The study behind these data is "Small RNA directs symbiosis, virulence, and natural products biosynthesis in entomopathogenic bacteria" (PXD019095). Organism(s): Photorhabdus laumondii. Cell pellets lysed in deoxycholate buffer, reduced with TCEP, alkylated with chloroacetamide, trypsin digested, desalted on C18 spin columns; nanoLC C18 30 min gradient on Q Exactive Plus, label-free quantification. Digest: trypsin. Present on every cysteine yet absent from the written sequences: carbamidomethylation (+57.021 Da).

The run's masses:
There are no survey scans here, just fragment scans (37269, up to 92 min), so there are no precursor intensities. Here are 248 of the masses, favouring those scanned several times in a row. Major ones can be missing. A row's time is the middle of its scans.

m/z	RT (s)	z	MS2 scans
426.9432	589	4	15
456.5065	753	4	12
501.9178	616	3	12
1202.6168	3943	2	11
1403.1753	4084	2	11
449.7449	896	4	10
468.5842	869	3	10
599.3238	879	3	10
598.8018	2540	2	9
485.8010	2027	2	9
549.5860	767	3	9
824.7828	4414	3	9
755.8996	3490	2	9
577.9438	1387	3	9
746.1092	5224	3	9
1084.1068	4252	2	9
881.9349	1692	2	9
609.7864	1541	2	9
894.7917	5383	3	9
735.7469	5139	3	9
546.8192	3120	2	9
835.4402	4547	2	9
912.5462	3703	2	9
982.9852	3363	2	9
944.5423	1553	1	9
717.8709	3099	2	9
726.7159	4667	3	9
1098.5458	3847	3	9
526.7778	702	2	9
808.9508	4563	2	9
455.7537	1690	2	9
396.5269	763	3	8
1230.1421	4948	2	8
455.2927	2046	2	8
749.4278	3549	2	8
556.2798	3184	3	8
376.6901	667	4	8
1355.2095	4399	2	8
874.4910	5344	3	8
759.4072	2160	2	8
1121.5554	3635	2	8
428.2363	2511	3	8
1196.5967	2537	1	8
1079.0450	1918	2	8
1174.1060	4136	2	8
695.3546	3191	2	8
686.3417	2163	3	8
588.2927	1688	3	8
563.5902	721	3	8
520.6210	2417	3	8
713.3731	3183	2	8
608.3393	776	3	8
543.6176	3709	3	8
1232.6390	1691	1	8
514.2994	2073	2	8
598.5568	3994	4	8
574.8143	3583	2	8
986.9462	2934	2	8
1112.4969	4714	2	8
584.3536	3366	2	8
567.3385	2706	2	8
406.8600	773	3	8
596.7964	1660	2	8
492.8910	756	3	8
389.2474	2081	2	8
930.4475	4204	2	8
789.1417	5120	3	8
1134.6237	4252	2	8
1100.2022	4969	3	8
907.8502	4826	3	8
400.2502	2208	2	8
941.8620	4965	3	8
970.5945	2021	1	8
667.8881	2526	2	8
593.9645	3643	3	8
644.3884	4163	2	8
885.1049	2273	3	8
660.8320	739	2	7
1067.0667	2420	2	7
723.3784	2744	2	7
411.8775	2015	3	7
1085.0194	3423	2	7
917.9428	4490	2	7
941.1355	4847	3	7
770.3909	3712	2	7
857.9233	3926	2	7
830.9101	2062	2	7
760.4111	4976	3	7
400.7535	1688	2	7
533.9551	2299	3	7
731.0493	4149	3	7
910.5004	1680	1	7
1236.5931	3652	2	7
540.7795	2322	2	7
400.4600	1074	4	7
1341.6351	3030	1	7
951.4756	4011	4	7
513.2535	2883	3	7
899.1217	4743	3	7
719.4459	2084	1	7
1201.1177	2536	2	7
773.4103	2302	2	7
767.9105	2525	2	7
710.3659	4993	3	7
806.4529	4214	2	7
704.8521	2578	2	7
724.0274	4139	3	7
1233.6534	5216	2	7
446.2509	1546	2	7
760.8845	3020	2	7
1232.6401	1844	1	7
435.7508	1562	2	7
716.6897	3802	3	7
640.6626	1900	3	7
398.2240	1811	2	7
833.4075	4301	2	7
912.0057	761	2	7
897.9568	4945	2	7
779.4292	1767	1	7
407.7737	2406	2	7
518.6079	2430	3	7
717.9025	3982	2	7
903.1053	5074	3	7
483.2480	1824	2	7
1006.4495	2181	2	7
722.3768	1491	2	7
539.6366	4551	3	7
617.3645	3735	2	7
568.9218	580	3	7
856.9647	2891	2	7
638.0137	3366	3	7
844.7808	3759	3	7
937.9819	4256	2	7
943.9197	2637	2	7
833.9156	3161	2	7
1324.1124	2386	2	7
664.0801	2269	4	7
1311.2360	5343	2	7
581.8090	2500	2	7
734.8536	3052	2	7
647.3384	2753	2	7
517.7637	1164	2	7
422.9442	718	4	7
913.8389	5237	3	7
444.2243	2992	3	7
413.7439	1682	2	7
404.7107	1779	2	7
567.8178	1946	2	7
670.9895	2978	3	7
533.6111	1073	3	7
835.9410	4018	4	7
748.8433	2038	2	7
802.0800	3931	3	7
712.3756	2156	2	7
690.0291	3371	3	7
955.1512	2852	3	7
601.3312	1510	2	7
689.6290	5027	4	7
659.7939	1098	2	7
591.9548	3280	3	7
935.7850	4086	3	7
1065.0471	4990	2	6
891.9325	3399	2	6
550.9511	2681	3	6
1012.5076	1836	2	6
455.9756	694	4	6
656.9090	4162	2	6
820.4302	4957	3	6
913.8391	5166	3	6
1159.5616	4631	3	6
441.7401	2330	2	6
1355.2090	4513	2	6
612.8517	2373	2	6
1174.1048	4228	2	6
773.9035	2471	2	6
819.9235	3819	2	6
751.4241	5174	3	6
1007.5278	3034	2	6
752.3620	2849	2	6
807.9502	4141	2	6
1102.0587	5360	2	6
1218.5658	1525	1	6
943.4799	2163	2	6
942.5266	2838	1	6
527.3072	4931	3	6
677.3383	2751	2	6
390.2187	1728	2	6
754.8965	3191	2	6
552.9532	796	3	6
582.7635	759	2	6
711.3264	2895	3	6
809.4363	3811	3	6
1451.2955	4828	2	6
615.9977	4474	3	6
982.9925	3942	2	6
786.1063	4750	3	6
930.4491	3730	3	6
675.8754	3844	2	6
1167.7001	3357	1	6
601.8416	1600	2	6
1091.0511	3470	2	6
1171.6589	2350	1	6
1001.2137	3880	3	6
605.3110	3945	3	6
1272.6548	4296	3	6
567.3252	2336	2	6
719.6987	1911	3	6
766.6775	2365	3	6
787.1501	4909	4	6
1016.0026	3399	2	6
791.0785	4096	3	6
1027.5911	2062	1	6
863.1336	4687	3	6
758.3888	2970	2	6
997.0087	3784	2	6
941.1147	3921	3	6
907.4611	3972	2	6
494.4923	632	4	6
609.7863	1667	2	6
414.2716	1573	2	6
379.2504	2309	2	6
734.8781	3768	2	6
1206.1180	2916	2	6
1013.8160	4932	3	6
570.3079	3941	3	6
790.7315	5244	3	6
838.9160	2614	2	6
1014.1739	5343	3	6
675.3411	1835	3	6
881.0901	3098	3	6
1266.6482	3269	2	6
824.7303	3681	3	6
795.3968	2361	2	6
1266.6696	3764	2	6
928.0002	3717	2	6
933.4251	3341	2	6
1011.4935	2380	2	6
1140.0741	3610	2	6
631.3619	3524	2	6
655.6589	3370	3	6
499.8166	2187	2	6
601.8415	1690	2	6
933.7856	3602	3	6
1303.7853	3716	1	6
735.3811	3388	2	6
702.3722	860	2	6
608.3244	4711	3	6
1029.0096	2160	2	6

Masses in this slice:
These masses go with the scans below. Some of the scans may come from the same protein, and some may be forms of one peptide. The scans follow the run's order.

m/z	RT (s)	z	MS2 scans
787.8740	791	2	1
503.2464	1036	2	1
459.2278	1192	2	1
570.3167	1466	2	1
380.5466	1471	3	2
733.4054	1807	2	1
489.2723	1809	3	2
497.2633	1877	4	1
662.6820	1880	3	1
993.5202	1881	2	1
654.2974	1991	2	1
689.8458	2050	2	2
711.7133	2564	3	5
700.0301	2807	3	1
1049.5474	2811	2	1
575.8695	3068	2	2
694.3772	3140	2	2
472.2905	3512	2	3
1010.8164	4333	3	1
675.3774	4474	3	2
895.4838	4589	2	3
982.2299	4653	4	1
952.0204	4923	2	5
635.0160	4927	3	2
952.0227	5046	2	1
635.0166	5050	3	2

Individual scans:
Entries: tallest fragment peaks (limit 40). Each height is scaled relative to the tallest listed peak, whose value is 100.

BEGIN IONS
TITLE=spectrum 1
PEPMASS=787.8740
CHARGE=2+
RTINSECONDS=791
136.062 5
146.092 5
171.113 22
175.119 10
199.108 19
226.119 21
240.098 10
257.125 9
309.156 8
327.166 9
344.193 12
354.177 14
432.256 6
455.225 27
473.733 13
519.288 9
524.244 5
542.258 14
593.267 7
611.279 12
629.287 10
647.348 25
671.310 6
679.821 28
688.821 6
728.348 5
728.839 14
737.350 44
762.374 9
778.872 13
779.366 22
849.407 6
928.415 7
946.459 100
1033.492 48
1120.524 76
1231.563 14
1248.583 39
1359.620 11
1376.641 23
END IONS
Fragment matches:
175.119: y1 +R
432.256: y4 +SGL
519.288: y5 +S
647.348: y6 +Q
762.374: y7 +D
849.407: y8 +S
946.459: y9 +P
473.733: y9^2+
1033.492: y10 +S
1120.524: y11 +S
1248.583: y12 +Q
1376.641: y13 +Q
688.821: y13^2+
737.350: y14^2+ +P
199.108: b2 +TP
327.166: b3 +Q
455.225: b4 +Q
542.258: b5 +S
629.287: b6 +S
1231.563: y12-NH3
1359.620: y13-NH3
679.821: y13-H2O^2+
728.348: y14-H2O^2+
728.839: y14-NH3^2+
309.156: b3-H2O
524.244: b5-H2O
611.279: b6-H2O
171.113: a2
778.872: prec-H2O^2+
779.366: prec-NH3^2+
226.119: PQ internal
257.125: QQ internal
354.177: PQQ internal
Best match: TPQQSSPSDQSSGLR (prob. 99%)

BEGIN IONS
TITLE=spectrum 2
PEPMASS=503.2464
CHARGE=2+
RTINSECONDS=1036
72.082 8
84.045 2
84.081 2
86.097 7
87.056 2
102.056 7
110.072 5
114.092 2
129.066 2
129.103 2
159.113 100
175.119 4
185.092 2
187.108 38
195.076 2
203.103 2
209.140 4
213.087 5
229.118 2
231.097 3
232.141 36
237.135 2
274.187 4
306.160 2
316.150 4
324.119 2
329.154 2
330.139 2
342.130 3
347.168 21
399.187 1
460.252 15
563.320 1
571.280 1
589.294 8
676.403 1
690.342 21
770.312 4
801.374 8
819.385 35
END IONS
Fragment matches:
175.119: y1 +R
232.141: y2 +G
347.168: y3 +N[+0.9840]
460.252: y4 +L
589.294: y5 +E
690.342: y6 +T
819.385: y7 +E
187.108: b2 +SV
316.150: b3 +E
329.154: y3-H2O
330.139: y3-NH3
571.280: y5-H2O
801.374: y7-H2O
399.187: b4-H2O
159.113: a2
203.103: ET-CO internal
213.087: ET-H2O internal
229.118: VE internal
231.097: ET internal
72.082: imm V
84.045: imm E-H2O
86.097: imm L/I
102.056: imm E
Best match: SVETELN[+0.9840]GR (prob. 99%)

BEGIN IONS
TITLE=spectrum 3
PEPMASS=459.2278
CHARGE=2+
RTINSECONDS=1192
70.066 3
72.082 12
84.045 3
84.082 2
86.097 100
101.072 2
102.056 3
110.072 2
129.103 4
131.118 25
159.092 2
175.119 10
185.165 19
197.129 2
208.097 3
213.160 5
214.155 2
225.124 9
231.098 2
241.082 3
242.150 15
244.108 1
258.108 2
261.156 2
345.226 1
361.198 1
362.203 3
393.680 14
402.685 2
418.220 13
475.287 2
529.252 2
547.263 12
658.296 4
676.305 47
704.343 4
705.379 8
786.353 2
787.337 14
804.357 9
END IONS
Fragment matches:
175.119: y1 +R
361.198: y2 +W
418.220: y3 +G
547.263: y4 +E
676.305: y5 +E
804.357: y6 +Q
402.685: y6^2+
242.150: b2 +LQ
529.252: y4-H2O
658.296: y5-H2O
786.353: y6-H2O
787.337: y6-NH3
393.680: y6-H2O^2+
225.124: b2-NH3
214.155: a2
244.108: GW internal
258.108: QE internal
84.045: imm E-H2O
86.097: imm L/I
101.072: imm Q
102.056: imm E
159.092: imm W
Best match: LQEEGWR (prob. 99%)

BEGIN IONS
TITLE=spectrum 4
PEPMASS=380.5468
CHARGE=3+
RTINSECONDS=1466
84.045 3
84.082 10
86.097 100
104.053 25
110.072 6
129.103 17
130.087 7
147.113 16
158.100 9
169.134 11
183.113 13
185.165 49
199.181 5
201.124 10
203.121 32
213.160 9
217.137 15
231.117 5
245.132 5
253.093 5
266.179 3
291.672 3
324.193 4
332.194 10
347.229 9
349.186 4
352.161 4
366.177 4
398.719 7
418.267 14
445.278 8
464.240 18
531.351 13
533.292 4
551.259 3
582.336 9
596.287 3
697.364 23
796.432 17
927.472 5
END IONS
Fragment matches:
147.113: y1 +K
332.194: y3 +GQ
445.278: y4 +L
582.336: y5 +H
291.672: y5^2+
697.364: y6 +D
349.186: y6^2+
796.432: y7 +V
398.719: y7^2+
927.472: y8 +M
464.240: y8^2+
213.160: b2 +VI
129.103: y1-H2O
130.087: y1-NH3
185.165: a2
203.121: MV-CO internal
217.137: IM-CO internal
231.117: MV internal
245.132: IM internal
253.093: DH internal
352.161: VDH internal
366.177: DHL internal
84.045: imm Q-NH3
84.082: imm K-NH3
86.097: imm L/I
104.053: imm M
110.072: imm H
Best match: VIMVDHLGQK (prob. 99%)

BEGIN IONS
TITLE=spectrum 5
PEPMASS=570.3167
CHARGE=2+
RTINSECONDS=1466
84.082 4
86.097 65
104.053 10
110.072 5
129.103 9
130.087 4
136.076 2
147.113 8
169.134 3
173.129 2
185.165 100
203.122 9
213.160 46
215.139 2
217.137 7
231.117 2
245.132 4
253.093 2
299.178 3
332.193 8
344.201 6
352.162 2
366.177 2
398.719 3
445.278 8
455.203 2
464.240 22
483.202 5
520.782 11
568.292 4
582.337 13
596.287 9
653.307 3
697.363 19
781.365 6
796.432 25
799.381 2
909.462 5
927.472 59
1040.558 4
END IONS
The same neutral mass as scan 4, at another charge and at about the same time. The peaks in common include scan 4's y3, y4, y5, y6, y7, y7^2+, y8 and y8^2+.
Fragment matches:
147.113: y1 +K
332.193: y3 +GQ
445.278: y4 +L
582.337: y5 +H
697.363: y6 +D
796.432: y7 +V
398.719: y7^2+
927.472: y8 +M
464.240: y8^2+
1040.558: y9 +I
520.782: y9^2+
213.160: b2 +VI
344.201: b3 +M
129.103: y1-H2O
130.087: y1-NH3
909.462: y8-H2O
185.165: a2
203.122: MV-CO internal
217.137: IM-CO internal
231.117: MV internal
245.132: IM internal
253.093: DH internal
352.162: VDH internal
366.177: DHL internal
483.202: MVDH internal
84.082: imm K-NH3
86.097: imm L/I
104.053: imm M
110.072: imm H
Best match: VIMVDHLGQK (prob. 99%)

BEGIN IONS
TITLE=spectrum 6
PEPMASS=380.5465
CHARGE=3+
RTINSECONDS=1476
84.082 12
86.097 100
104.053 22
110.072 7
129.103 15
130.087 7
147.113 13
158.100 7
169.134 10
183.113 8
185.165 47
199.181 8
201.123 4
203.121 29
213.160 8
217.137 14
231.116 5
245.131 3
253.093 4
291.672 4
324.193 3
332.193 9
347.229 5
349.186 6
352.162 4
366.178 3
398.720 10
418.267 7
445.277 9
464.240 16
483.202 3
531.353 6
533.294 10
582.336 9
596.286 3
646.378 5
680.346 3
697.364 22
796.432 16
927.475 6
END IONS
The same precursor as scan 4 and at about the same time. Recurring here: that scan's y5, y5^2+, y6, y6^2+, y7, y7^2+, y8 and y8^2+.
Fragment matches:
147.113: y1 +K
332.193: y3 +GQ
445.277: y4 +L
582.336: y5 +H
291.672: y5^2+
697.364: y6 +D
349.186: y6^2+
796.432: y7 +V
398.720: y7^2+
927.475: y8 +M
464.240: y8^2+
213.160: b2 +VI
129.103: y1-H2O
130.087: y1-NH3
185.165: a2
203.121: MV-CO internal
217.137: IM-CO internal
231.116: MV internal
245.131: IM internal
253.093: DH internal
352.162: VDH internal
366.178: DHL internal
483.202: MVDH internal
84.082: imm K-NH3
86.097: imm L/I
104.053: imm M
110.072: imm H
Best match: VIMVDHLGQK (prob. 99%)

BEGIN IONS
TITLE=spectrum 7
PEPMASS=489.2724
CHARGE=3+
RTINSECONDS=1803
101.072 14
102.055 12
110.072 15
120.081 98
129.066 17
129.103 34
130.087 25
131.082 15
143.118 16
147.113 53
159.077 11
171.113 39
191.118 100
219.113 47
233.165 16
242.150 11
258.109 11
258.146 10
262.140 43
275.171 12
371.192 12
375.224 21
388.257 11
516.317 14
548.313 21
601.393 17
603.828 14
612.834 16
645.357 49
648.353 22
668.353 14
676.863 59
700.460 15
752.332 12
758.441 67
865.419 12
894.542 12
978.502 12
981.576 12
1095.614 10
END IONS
Fragment matches:
147.113: y1 +K
262.140: y2 +D
375.224: y3 +L
601.393: y5 +IL
700.460: y6 +V
894.542: y8 +GH
981.576: y9 +S
1095.614: y10 +N
548.313: y10^2+
612.834: y11^2+ +E
648.353: y12^2+ +A
676.863: y13^2+ +G
171.113: b2 +LG
242.150: b3 +A
371.192: b4 +E
865.419: b9
978.502: b10 +I
129.103: y1-H2O
130.087: y1-NH3
603.828: y11-H2O^2+
668.353: y13-NH3^2+
143.118: a2
101.072: GA-CO internal
129.066: GA internal
258.109: GAE internal
102.055: imm E
110.072: imm H
Best match: LGAENSGHVILLDK (prob. 99%)
Looks chimeric with: AFIEQLQK, 2+, precursor 488.78. Ions: b2 219.113, y2 275.171, y3 388.257, y4 516.317, y5 645.357, y6 758.441

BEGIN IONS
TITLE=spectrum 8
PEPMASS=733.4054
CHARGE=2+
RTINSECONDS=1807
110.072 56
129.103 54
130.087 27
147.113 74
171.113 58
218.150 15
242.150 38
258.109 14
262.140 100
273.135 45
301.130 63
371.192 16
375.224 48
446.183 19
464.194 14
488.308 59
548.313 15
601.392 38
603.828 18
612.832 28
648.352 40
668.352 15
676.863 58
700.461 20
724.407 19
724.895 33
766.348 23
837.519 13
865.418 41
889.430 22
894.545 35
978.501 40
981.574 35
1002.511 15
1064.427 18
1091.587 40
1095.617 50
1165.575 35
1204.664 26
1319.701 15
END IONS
The same neutral mass as scan 7, in a different charge state and at about the same time. Shared peaks include that scan's y6, y8, y9, y10, y10^2+, y11^2+, y12^2+ and y13^2+.
Fragment matches:
147.113: y1 +K
262.140: y2 +D
375.224: y3 +L
488.308: y4 +L
601.392: y5 +I
700.461: y6 +V
837.519: y7 +H
894.545: y8 +G
981.574: y9 +S
1095.617: y10 +N
548.313: y10^2+
612.832: y11^2+ +E
648.352: y12^2+ +A
676.863: y13^2+ +G
171.113: b2 +LG
242.150: b3 +A
371.192: b4 +E
766.348: b8
865.418: b9 +V
978.501: b10 +I
1091.587: b11 +L
1204.664: b12 +L
1319.701: b13 +D
129.103: y1-H2O
130.087: y1-NH3
603.828: y11-H2O^2+
668.352: y13-NH3^2+
724.895: prec-NH3^2+
258.109: GAE internal
110.072: imm H
Best match: LGAENSGHVILLDK (prob. 99%)

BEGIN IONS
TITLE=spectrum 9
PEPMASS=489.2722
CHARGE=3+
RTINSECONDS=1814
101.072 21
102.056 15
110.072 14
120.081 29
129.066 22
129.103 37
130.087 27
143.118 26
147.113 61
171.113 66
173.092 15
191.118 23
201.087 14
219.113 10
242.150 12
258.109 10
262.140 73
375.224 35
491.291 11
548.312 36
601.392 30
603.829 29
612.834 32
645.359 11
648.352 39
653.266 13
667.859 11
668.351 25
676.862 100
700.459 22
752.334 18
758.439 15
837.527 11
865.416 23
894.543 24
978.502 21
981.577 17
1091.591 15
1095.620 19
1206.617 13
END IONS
Same precursor as scan 7 and at about the same time. Recurring here: scan 7's y6, y8, y9, y10, y10^2+, y11^2+, y12^2+ and y13^2+.
Fragment matches:
147.113: y1 +K
262.140: y2 +D
375.224: y3 +L
601.392: y5 +IL
700.459: y6 +V
837.527: y7 +H
894.543: y8 +G
981.577: y9 +S
491.291: y9^2+
1095.620: y10 +N
548.312: y10^2+
612.834: y11^2+ +E
648.352: y12^2+ +A
676.862: y13^2+ +G
171.113: b2 +LG
242.150: b3 +A
865.416: b9
978.502: b10 +I
1091.591: b11 +L
129.103: y1-H2O
130.087: y1-NH3
603.829: y11-H2O^2+
667.859: y13-H2O^2+
668.351: y13-NH3^2+
143.118: a2
101.072: GA-CO internal
129.066: GA internal
173.092: AE-CO internal
201.087: AE internal
258.109: GAE internal
102.056: imm E
110.072: imm H
Best match: LGAENSGHVILLDK (prob. 99%)

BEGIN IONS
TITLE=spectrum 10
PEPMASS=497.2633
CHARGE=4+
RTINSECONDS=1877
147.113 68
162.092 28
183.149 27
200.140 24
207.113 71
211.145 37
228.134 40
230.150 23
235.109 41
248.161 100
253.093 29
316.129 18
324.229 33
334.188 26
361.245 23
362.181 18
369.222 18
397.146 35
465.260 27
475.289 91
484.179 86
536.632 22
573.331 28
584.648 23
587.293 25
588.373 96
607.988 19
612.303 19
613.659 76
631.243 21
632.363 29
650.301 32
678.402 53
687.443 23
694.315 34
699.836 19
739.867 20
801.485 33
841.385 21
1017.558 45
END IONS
Fragment matches:
147.113: y1 +K
248.161: y2 +T
361.245: y3 +I
475.289: y4 +N
588.373: y5 +I
687.443: y6 +V
801.485: y7 +N
1017.558: y9 +SE
573.331: y10^2+ +K
678.402: y12^2+ +PL
536.632: y14^3+ +HD
584.648: y16^3+ +GS
613.659: y17^3+ +S
235.109: b2 +FS
631.243: b6
316.129: b6^2+
841.385: b8 +PL
650.301: b12^2+
699.836: b13^2+ +V
230.150: y2-H2O
207.113: a2
183.149: PL-CO internal
200.140: IN-CO internal
211.145: PL internal
228.134: IN internal
253.093: HD internal
397.146: GSHD internal
Best match: FSGSHDPLKSENVINITK (prob. 99%)

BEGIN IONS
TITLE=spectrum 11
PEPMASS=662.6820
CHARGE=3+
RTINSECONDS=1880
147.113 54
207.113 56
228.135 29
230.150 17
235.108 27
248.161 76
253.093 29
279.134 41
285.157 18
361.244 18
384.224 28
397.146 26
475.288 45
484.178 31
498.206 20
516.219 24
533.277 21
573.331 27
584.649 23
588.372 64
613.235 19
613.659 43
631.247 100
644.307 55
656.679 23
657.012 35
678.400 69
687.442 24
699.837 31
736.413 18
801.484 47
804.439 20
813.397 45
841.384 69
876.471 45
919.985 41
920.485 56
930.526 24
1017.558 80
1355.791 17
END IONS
The same neutral mass as scan 10, at another charge and at about the same time. The peaks in common include that scan's y5, y6, y7, y9, y10^2+, y12^2+, y16^3+ and y17^3+.
Fragment matches:
147.113: y1 +K
248.161: y2 +T
361.244: y3 +I
475.288: y4 +N
588.372: y5 +I
687.442: y6 +V
801.484: y7 +N
930.526: y8 +E
1017.558: y9 +S
573.331: y10^2+ +K
1355.791: y12 +PL
678.400: y12^2+
804.439: y14^2+ +HD
876.471: y16^2+ +GS
584.649: y16^3+
919.985: y17^2+ +S
613.659: y17^3+
235.108: b2 +FS
516.219: b5 +GSH
631.247: b6 +D
841.384: b8 +PL
699.837: b13^2+
813.397: b15^2+ +IN
230.150: y2-H2O
498.206: b5-H2O
613.235: b6-H2O
207.113: a2
656.679: prec-H2O^3+
657.012: prec-NH3^3+
228.135: IN internal
253.093: HD internal
397.146: GSHD internal
920.485: y17^2+ isotope
Best match: FSGSHDPLKSENVINITK (prob. 99%)

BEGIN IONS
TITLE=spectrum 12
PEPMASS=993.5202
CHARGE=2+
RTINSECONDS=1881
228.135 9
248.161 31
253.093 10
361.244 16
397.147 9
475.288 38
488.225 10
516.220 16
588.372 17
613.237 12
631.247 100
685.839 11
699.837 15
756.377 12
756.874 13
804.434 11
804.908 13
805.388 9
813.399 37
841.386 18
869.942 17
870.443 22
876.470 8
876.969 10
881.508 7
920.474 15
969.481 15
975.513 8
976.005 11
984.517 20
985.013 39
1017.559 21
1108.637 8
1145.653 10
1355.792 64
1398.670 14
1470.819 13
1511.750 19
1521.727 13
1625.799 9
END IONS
The same neutral mass as scan 11, in a different charge state and at about the same time. Shared peaks include that scan's b15^2+, y2, y3, y4, y5, y9, y12 and y16^2+.
Fragment matches:
248.161: y2 +TK
361.244: y3 +I
475.288: y4 +N
588.372: y5 +I
1017.559: y9
1145.653: y10 +K
1355.792: y12 +PL
1470.819: y13 +D
876.470: y16^2+ +GSH
516.220: b5
631.247: b6 +D
841.386: b8 +PL
969.481: b9 +K
1398.670: b13
699.837: b13^2+
1511.750: b14 +I
756.377: b14^2+
1625.799: b15 +N
813.399: b15^2+
869.942: b16^2+ +I
920.474: b17^2+ +T
613.237: b6-H2O
488.225: a5
984.517: prec-H2O^2+
985.013: prec-NH3^2+
228.135: IN internal
253.093: HD internal
397.147: GSHD internal
756.874: b14^2+ isotope
870.443: b16^2+ isotope
876.969: y16^2+ isotope
Best match: FSGSHDPLKSENVINITK (prob. 99%)

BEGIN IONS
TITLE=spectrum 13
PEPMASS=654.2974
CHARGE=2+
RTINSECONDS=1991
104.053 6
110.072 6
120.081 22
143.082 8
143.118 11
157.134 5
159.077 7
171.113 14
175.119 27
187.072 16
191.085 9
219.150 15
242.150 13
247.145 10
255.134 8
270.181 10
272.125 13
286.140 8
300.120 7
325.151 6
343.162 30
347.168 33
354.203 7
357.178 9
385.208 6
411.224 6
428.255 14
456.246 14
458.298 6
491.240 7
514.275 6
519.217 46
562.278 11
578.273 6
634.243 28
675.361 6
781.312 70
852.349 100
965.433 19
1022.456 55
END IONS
Fragment matches:
175.119: y1 +R
347.168: y3 +GD
519.217: y5 +GD
634.243: y6 +D
781.312: y7 +F
852.349: y8 +A
965.433: y9 +L
1022.456: y10 +G
187.072: b2 +AD
286.140: b3 +V
343.162: b4 +G
456.246: b5 +L
325.151: b4-H2O
159.077: a2
428.255: a5
143.118: GL-CO internal
171.113: GL internal
242.150: GLA internal
270.181: VGL internal
272.125: DVG internal
385.208: DVGL internal
120.081: imm F
Best match: ADVGLAFDGDGDR (prob. 99%)

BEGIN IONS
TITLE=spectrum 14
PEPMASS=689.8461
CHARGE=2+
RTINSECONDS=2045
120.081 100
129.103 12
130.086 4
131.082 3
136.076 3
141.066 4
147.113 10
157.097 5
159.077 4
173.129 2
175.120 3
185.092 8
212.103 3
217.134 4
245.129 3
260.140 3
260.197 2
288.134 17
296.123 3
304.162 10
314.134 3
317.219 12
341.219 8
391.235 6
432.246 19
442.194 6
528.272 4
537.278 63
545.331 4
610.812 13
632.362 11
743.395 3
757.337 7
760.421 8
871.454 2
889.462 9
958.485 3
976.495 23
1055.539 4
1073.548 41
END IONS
Fragment matches:
147.113: y1 +K
260.197: y2 +L
317.219: y3 +G
432.246: y4 +N[+0.9840]
545.331: y5 +L
632.362: y6 +S
760.421: y7 +Q
889.462: y8 +E
976.495: y9 +S
1073.548: y10 +P
537.278: y10^2+
610.812: y11^2+ +F
159.077: b2 +GT
129.103: y1-H2O
130.086: y1-NH3
743.395: y7-NH3
871.454: y8-H2O
958.485: y9-H2O
1055.539: y10-H2O
528.272: y10-H2O^2+
141.066: b2-H2O
288.134: b3-H2O
131.082: a2
157.097: PS-CO internal
185.092: PS internal
217.134: FP-CO internal
245.129: FP internal
296.123: PSE-H2O internal
314.134: PSE internal
442.194: PSEQ internal
120.081: imm F
Best match: GTFPSEQSLN[+0.9840]GLK (prob. 99%)

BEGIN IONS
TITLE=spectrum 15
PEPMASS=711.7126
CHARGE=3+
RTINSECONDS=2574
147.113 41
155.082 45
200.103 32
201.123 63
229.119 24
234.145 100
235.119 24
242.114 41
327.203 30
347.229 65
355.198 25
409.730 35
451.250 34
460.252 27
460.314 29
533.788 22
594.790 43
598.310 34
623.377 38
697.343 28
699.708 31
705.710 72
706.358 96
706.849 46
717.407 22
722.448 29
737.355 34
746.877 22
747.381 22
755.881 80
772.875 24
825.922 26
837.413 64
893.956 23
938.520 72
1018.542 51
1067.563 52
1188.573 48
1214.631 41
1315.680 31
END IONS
Fragment matches: no assignments
Best match: no confident match

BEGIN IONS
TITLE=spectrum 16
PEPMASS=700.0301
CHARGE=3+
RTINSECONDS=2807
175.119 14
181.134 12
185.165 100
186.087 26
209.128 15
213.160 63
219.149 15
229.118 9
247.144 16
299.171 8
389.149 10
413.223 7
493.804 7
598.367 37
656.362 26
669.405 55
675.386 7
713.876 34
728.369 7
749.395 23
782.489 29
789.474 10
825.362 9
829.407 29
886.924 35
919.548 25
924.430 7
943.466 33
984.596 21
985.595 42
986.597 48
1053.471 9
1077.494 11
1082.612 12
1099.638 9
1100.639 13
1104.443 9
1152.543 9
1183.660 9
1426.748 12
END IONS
Fragment matches:
175.119: y1 +R
598.367: y5
669.405: y6 +A
782.489: y7 +I
919.548: y8 +H
1082.612: y9 +Y
1183.660: y10 +T
656.362: y12^2+ +GA
1426.748: y13 +N[+0.9840]
713.876: y13^2+
749.395: y14^2+ +A
829.407: y15^2+ +C
886.924: y16^2+ +D
943.466: y17^2+ +L
213.160: b2 +IV
185.165: a2
229.118: LD internal
389.149: LDC internal
Best match: IVLDCAN[+0.9840]GATYHIAPNVLR (prob. 95%)

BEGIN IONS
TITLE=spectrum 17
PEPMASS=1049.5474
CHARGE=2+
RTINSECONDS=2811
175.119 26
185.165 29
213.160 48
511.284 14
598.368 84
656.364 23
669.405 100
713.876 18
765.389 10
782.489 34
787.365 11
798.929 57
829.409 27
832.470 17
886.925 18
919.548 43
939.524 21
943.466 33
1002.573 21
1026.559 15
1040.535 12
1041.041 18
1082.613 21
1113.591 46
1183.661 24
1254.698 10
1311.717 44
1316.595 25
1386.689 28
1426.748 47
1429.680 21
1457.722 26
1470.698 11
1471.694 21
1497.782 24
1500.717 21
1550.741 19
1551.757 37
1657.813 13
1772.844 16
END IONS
The same neutral mass as scan 16, at another charge and at about the same time. Shared peaks include scan 16's y9, y10, y12^2+, y13, y13^2+, y15^2+, y16^2+ and y17^2+.
Fragment matches:
175.119: y1 +R
598.368: y5
669.405: y6 +A
782.489: y7 +I
919.548: y8 +H
1082.613: y9 +Y
1183.661: y10 +T
1254.698: y11 +A
1311.717: y12 +G
656.364: y12^2+
1426.748: y13 +N[+0.9840]
713.876: y13^2+
1497.782: y14 +A
1657.813: y15 +C
829.409: y15^2+
1772.844: y16 +D
886.925: y16^2+
943.466: y17^2+ +L
213.160: b2 +IV
787.365: b7
1316.595: b12
1429.680: b13 +I
1500.717: b14 +A
185.165: a2
1040.535: prec-H2O^2+
1041.041: prec-H2O^2+ isotope
Best match: IVLDCAN[+0.9840]GATYHIAPNVLR (prob. 99%)

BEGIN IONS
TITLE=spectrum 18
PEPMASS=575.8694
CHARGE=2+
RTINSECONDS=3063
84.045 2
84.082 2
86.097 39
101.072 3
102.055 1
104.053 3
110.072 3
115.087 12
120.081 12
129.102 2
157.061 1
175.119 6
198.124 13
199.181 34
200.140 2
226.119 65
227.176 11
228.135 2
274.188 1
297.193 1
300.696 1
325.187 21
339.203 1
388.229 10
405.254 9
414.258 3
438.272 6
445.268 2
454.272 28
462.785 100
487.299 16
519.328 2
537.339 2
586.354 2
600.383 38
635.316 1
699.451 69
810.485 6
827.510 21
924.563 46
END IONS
Fragment matches:
175.119: y1 +R
274.188: y2 +V
388.229: y3 +N
487.299: y4 +V
600.383: y5 +L
300.696: y5^2+
699.451: y6 +V
827.510: y7 +Q
414.258: y7^2+
924.563: y8 +P
462.785: y8^2+
519.328: y9^2+ +L
227.176: b2 +LL
810.485: y7-NH3
454.272: y8-NH3^2+
199.181: a2
198.124: PQ-CO internal
200.140: QV-CO internal
226.119: PQ internal
228.135: QV internal
325.187: PQV internal
339.203: LPQ internal
438.272: LPQV internal
537.339: PQVLV internal
84.045: imm Q-NH3
86.097: imm L/I
101.072: imm Q
Best match: LLPQVLVNVR (prob. 99%)

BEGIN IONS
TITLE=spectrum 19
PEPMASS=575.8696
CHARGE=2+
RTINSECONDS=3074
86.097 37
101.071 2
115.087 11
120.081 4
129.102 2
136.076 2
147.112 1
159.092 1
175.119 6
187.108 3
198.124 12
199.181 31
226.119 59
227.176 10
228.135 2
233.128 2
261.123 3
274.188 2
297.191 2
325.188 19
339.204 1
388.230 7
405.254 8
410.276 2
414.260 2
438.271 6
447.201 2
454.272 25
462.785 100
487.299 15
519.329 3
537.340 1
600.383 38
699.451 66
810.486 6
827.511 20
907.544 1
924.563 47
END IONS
Same precursor as scan 18 and at about the same time. The peaks in common include scan 18's y4, y5, y6, y7, y7^2+, y8, y8^2+ and y9^2+.
Fragment matches:
175.119: y1 +R
274.188: y2 +V
388.230: y3 +N
487.299: y4 +V
600.383: y5 +L
699.451: y6 +V
827.511: y7 +Q
414.260: y7^2+
924.563: y8 +P
462.785: y8^2+
519.329: y9^2+ +L
227.176: b2 +LL
810.486: y7-NH3
907.544: y8-NH3
454.272: y8-NH3^2+
199.181: a2
198.124: PQ-CO internal
226.119: PQ internal
228.135: QV internal
325.188: PQV internal
339.204: LPQ internal
438.271: LPQV internal
537.340: PQVLV internal
86.097: imm L/I
101.071: imm Q
Best match: LLPQVLVNVR (prob. 99%)

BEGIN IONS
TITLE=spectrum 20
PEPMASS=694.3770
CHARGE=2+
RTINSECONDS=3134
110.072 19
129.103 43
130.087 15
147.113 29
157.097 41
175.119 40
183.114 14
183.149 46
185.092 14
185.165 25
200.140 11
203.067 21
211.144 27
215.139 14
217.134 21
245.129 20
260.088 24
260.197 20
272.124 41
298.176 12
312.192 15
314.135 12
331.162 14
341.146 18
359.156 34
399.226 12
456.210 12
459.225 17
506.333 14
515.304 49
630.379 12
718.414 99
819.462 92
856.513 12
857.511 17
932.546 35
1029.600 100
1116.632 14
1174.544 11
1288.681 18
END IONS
Fragment matches:
147.113: y1 +K
260.197: y2 +L
506.333: y4 +FV
718.414: y6 +PD
819.462: y7 +T
932.546: y8 +I
1029.600: y9 +P
515.304: y9^2+
1116.632: y10 +S
1288.681: y12 +GD
157.097: b2 +VG
272.124: b3 +D
359.156: b4 +S
456.210: b5 +P
130.087: y1-NH3
341.146: b4-H2O
129.103: a2
331.162: a4
183.149: PI-CO internal
185.092: SP internal
203.067: DS internal
211.144: PI internal
215.139: IT internal
260.088: GDS internal
298.176: SPI internal
312.192: PIT internal
314.135: TPD internal
399.226: SPIT internal
459.225: PDFV internal
Best match: VGDSPITPDFVLK (prob. 99%)

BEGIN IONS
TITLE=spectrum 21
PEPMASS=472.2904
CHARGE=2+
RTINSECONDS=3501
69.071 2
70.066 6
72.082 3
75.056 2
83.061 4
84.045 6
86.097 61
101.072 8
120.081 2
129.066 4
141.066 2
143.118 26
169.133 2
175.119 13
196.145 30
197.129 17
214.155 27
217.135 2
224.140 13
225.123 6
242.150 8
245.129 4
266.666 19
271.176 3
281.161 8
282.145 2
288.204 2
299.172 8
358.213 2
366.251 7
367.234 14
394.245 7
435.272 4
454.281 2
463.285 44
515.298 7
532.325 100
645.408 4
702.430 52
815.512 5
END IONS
Fragment matches:
175.119: y1 +R
288.204: y2 +L
435.272: y3 +F
532.325: y4 +P
266.666: y4^2+
645.408: y5 +I
702.430: y6 +G
815.512: y7 +L
242.150: b2 +QL
299.172: b3 +G
515.298: y4-NH3
224.140: b2-H2O
225.123: b2-NH3
281.161: b3-H2O
282.145: b3-NH3
394.245: b4-H2O
101.072: a1
214.155: a2
271.176: a3
463.285: prec-H2O^2+
217.135: PF-CO internal
245.129: PF internal
358.213: IPF internal
70.066: imm P
84.045: imm Q-NH3
86.097: imm L/I
120.081: imm F
Best match: QLGIPFLR (prob. 99%)

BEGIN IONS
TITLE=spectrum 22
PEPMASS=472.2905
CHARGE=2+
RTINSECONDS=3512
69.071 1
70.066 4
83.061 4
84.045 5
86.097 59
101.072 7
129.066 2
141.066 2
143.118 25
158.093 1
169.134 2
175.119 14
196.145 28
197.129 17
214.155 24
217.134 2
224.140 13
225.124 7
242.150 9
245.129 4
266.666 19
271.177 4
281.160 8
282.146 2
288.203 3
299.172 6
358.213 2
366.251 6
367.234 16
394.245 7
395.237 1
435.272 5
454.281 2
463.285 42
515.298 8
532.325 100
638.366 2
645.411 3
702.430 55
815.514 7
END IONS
The same precursor as scan 21 and at about the same time. The peaks in common include scan 21's y1, y2, y3, y4, y4^2+, y5, y6 and y7.
Fragment matches:
175.119: y1 +R
288.203: y2 +L
435.272: y3 +F
532.325: y4 +P
266.666: y4^2+
645.411: y5 +I
702.430: y6 +G
815.514: y7 +L
242.150: b2 +QL
299.172: b3 +G
158.093: y1-NH3
515.298: y4-NH3
224.140: b2-H2O
225.124: b2-NH3
281.160: b3-H2O
282.146: b3-NH3
394.245: b4-H2O
638.366: b6-H2O
101.072: a1
214.155: a2
271.177: a3
463.285: prec-H2O^2+
217.134: PF-CO internal
245.129: PF internal
358.213: IPF internal
70.066: imm P
84.045: imm Q-NH3
86.097: imm L/I
Best match: QLGIPFLR (prob. 99%)

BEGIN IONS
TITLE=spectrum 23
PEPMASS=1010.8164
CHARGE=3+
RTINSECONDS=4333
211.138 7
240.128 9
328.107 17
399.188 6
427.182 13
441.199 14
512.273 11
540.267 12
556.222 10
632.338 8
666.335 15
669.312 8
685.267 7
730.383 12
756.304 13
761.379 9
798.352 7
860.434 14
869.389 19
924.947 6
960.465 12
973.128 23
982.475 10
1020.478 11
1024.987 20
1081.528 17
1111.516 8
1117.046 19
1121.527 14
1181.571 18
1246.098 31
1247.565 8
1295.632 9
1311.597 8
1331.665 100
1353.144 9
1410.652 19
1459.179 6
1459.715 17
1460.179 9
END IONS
Fragment matches:
632.338: y6
761.379: y7 +E
1020.478: y9 +CV
1121.527: y10 +T
1331.665: y12 +PL
666.335: y12^2+
730.383: y13^2+ +K
924.947: y16^2+ +EME
960.465: y17^2+ +A
1024.987: y18^2+ +E
1081.528: y19^2+ +I
1117.046: y20^2+ +A
1181.571: y21^2+ +E
1246.098: y22^2+ +E
1295.632: y23^2+ +V
1353.144: y24^2+ +D
1410.652: y25^2+ +D
1459.179: y26^2+ +P
973.128: y26^3+
441.199: b4
540.267: b5 +V
669.312: b6 +E
798.352: b7 +E
869.389: b8 +A
982.475: b9 +I
1111.516: b10 +E
1311.597: b12 +AE
512.273: a5
427.182: PDDV internal
556.222: PDDVE internal
685.267: PDDVEE internal
Best match: LPDDVEEAIEAEMEKPLTCVESAELGR (prob. 99%)

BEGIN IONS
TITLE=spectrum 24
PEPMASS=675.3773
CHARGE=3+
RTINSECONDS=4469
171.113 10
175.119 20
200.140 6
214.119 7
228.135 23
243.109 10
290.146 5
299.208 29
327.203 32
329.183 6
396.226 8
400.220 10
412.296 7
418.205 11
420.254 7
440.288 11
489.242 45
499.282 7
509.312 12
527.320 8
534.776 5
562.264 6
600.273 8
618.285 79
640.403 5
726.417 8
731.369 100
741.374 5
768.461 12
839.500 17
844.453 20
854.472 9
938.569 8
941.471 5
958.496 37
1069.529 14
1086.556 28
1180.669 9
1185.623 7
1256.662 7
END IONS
Fragment matches: no assignments
Best match: none found

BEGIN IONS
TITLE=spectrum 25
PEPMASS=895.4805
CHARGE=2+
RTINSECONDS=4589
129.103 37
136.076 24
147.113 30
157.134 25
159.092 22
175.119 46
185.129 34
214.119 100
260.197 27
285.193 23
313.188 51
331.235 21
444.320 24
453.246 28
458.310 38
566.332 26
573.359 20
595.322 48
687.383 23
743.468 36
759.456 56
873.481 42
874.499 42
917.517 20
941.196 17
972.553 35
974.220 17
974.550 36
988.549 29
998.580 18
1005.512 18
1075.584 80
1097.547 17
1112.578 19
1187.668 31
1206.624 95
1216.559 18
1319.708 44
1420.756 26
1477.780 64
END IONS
Fragment matches:
147.113: y1 +K
260.197: y2 +L
331.235: y3 +A
444.320: y4 +L
573.359: y5 +E
743.468: y7 +GL
988.549: y9 +NM
1075.584: y10 +S
1206.624: y11 +M
1319.708: y12 +L
1420.756: y13 +T
1477.780: y14 +G
214.119: b3 +GGV
313.188: b4 +V
129.103: y1-H2O
453.246: b6-H2O
566.332: b7-H2O
285.193: a4
157.134: LA-CO internal
185.129: LA internal
Best match: GGVVGTLMSNMGLELALK (prob. 99%)

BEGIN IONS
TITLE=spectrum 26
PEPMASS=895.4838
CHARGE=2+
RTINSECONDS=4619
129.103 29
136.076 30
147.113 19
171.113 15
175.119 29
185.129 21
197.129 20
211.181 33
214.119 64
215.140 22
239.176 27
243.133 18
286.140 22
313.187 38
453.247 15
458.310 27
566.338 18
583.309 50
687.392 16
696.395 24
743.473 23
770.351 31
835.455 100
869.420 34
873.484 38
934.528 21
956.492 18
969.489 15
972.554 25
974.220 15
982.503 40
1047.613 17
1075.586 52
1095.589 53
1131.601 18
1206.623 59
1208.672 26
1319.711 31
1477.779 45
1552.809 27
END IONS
The same precursor as scan 25 and at about the same time. Shared peaks include that scan's b3, b4, y1, y7, y10, y11, y12 and y14.
Fragment matches:
147.113: y1 +K
743.473: y7
1075.586: y10 +SNM
1206.623: y11 +M
1319.711: y12 +L
1477.779: y14 +GT
214.119: b3 +GGV
313.187: b4 +V
129.103: y1-H2O
453.247: b6-H2O
Best match: GGVVGTLMSNMGLELALK (prob. 90%)

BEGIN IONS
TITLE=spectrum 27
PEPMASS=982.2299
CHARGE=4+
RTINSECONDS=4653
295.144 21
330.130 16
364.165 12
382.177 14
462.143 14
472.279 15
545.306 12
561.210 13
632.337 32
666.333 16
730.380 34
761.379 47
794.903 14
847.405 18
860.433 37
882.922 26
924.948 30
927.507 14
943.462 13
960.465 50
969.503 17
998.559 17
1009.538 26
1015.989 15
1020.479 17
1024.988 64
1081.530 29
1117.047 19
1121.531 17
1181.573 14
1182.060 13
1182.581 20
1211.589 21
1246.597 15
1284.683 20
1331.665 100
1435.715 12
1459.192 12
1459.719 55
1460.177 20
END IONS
Compared with scan 23, this peptide measures about 895.46 Da heavier. Recurring here: that scan's y13^2+, y16^2+, y17^2+, y18^2+, y19^2+, y20^2+, y21^2+ and y26^2+. Moved by the same mass: scan 23's b5 to 1435.715 (b13 here).
Fragment matches:
545.306: y5
632.337: y6 +S
761.379: y7 +E
1020.479: y9 +CV
1121.531: y10 +T
1331.665: y12 +PL
666.333: y12^2+
730.380: y13^2+ +K
794.903: y14^2+ +E
924.948: y16^2+ +EM
960.465: y17^2+ +A
1024.988: y18^2+ +E
1081.530: y19^2+ +I
1117.047: y20^2+ +A
1181.573: y21^2+ +E
1459.192: y26^2+
295.144: b2 +FF
382.177: b3 +S
1009.538: b9
1435.715: b13
847.405: b15^2+ +EE
882.922: b16^2+ +A
1015.989: y18-H2O^2+
364.165: b3-H2O
330.130: DDV internal
1182.060: y21^2+ isotope
Best match: FFSIDGTKLPDDVEEAIEAEMEKPLTCVESAELGR (prob. 90%)

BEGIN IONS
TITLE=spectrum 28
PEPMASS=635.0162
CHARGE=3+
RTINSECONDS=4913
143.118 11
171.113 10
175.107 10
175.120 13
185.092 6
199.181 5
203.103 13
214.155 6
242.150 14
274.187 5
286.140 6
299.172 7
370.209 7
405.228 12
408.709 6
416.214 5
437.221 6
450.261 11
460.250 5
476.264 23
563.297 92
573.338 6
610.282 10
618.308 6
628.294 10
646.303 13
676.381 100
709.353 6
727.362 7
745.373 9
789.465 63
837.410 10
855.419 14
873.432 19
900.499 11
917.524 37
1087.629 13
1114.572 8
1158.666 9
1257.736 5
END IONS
Fragment matches:
175.120: y1 +R
274.187: y2 +V
405.228: y3 +M
476.264: y4 +A
563.297: y5 +S
676.381: y6 +L
789.465: y7 +I
917.524: y8 +Q
1087.629: y10 +GL
1158.666: y11 +A
1257.736: y12 +V
203.103: b2 +TT
646.303: b7
745.373: b8 +V
873.432: b10 +AG
1114.572: b12 +LQ
900.499: y8-NH3
450.261: y8-H2O^2+
185.092: b2-H2O
286.140: b3-H2O
628.294: b7-H2O
727.362: b8-H2O
855.419: b10-H2O
175.107: a2
618.308: a7
143.118: GI-CO internal
171.113: GI internal
214.155: LQ-CO internal
242.150: LQ internal
299.172: GLQ internal
370.209: AGLQ internal
Best match: TTTGDGIVAGLQILSAMVR (prob. 99%)

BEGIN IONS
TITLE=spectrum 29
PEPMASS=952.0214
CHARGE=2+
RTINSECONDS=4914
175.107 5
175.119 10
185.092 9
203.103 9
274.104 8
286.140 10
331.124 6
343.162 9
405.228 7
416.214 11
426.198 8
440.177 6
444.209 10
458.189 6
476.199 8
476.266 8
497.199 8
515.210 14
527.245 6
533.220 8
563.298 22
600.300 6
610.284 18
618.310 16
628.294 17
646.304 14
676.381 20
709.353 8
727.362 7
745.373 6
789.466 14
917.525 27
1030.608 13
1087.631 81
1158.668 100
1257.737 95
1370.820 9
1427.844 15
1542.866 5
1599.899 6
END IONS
The same neutral mass as scan 28, in a different charge state and at about the same time. The peaks in common include that scan's y4, y5, y6, y7, y8, y10, y11 and y12.
Fragment matches:
175.119: y1 +R
405.228: y3 +MV
476.266: y4 +A
563.298: y5 +S
676.381: y6 +L
789.466: y7 +I
917.525: y8 +Q
1030.608: y9 +L
1087.631: y10 +G
1158.668: y11 +A
1257.737: y12 +V
1370.820: y13 +I
1427.844: y14 +G
1542.866: y15 +D
1599.899: y16 +G
203.103: b2 +TT
476.199: b5 +TGD
533.220: b6 +G
646.304: b7 +I
745.373: b8 +V
185.092: b2-H2O
286.140: b3-H2O
343.162: b4-H2O
458.189: b5-H2O
515.210: b6-H2O
628.294: b7-H2O
727.362: b8-H2O
175.107: a2
618.310: a7
274.104: TGD internal
331.124: TGDG internal
Best match: TTTGDGIVAGLQILSAMVR (prob. 99%)

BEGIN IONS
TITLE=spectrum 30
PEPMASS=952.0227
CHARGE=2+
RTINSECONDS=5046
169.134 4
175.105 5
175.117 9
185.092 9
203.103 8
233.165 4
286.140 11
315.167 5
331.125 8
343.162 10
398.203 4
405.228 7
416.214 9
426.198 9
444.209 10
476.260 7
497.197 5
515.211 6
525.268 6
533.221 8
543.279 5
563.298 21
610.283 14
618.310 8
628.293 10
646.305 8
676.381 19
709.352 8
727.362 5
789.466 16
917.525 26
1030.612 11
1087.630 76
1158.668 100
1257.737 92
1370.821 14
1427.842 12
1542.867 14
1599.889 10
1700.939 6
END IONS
The same precursor as scan 29, but 2 min later. Shared peaks include that scan's y9, y10, y11, y12, y13, y14, y15 and y16.
Fragment matches:
175.117: y1 +R
405.228: y3 +MV
476.260: y4 +A
563.298: y5 +S
676.381: y6 +L
789.466: y7 +I
917.525: y8 +Q
1030.612: y9 +L
1087.630: y10 +G
1158.668: y11 +A
1257.737: y12 +V
1370.821: y13 +I
1427.842: y14 +G
1542.867: y15 +D
1599.889: y16 +G
1700.939: y17 +T
203.103: b2 +TT
533.221: b6
646.305: b7 +I
185.092: b2-H2O
286.140: b3-H2O
343.162: b4-H2O
515.211: b6-H2O
628.293: b7-H2O
727.362: b8-H2O
175.105: a2
618.310: a7
331.125: TGDG internal
Best match: TTTGDGIVAGLQILSAMVR (prob. 99%)

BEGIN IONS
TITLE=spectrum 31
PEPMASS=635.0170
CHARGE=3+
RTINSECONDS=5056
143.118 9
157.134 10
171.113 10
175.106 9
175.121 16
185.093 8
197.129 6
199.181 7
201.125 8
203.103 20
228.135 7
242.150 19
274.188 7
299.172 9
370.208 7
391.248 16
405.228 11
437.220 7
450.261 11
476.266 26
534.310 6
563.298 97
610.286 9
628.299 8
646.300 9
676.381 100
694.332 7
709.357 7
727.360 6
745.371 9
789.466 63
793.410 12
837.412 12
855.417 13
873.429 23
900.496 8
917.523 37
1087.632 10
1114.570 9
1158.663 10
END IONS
The same neutral mass as scan 29, at another charge, but 2 min later. The peaks in common include that scan's y3, y4, y5, y6, y7, y8, y10 and y11.
Fragment matches:
175.121: y1 +R
274.188: y2 +V
405.228: y3 +M
476.266: y4 +A
563.298: y5 +S
676.381: y6 +L
789.466: y7 +I
917.523: y8 +Q
1087.632: y10 +GL
1158.663: y11 +A
203.103: b2 +TT
646.300: b7
745.371: b8 +V
873.429: b10 +AG
1114.570: b12 +LQ
900.496: y8-NH3
450.261: y8-H2O^2+
185.093: b2-H2O
628.299: b7-H2O
727.360: b8-H2O
855.417: b10-H2O
175.106: a2
143.118: GI-CO internal
171.113: GI internal
201.125: LS internal
228.135: VAG internal
242.150: LQ internal
299.172: GLQ internal
370.208: AGLQ internal
Best match: TTTGDGIVAGLQILSAMVR (prob. 99%)

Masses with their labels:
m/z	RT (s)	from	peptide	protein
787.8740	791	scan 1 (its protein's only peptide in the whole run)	TPQQSSPSDQSSGLR	mdtA (rests on one peptide)
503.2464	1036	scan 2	SVETELN[+0.9840]GR	glmM
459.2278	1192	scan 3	LQEEGWR	glmM
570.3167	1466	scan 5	VIMVDHLGQK	glmM
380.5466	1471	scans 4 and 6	VIMVDHLGQK	glmM
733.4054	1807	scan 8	LGAENSGHVILLDK	glmM
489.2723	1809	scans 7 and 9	LGAENSGHVILLDK	glmM
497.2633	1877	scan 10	FSGSHDPLKSENVINITK	glmM
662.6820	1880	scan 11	FSGSHDPLKSENVINITK	glmM
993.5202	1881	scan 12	FSGSHDPLKSENVINITK	glmM
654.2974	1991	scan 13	ADVGLAFDGDGDR	glmM
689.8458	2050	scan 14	GTFPSEQSLN[+0.9840]GLK	glmM
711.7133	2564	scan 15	unassigned	-
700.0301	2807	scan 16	IVLDCAN[+0.9840]GATYHIAPNVLR	glmM
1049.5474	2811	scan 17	IVLDCAN[+0.9840]GATYHIAPNVLR	glmM
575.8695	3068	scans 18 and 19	LLPQVLVNVR	glmM
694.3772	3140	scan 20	VGDSPITPDFVLK	glmM
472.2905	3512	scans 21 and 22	QLGIPFLR	glmM
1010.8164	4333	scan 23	LPDDVEEAIEAEMEKPLTCVESAELGR	glmM
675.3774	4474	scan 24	unassigned	-
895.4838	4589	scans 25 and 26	GGVVGTLMSNMGLELALK	glmM
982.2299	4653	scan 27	FFSIDGTKLPDDVEEAIEAEMEKPLTCVESAELGR	glmM
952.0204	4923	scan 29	TTTGDGIVAGLQILSAMVR	glmM
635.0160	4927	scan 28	TTTGDGIVAGLQILSAMVR	glmM
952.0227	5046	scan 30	TTTGDGIVAGLQILSAMVR	glmM
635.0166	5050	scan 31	TTTGDGIVAGLQILSAMVR	glmM

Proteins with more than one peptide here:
- Scans 2, 3, 4, 5, 6, 7, 8, 9, 10, 11, 12, 13, 14, 16, 17, 18, 19, 20, 21, 22, 23, 25, 26, 27, 28, 29, 30 and 31: 15 peptides of Phosphoglucosamine mutase (glmM, Q7MYY3). These scans cover residues 16-28, 113-147, 164-195, 234-256, 278-303, 315-354 and 368-404 of its 445 residues.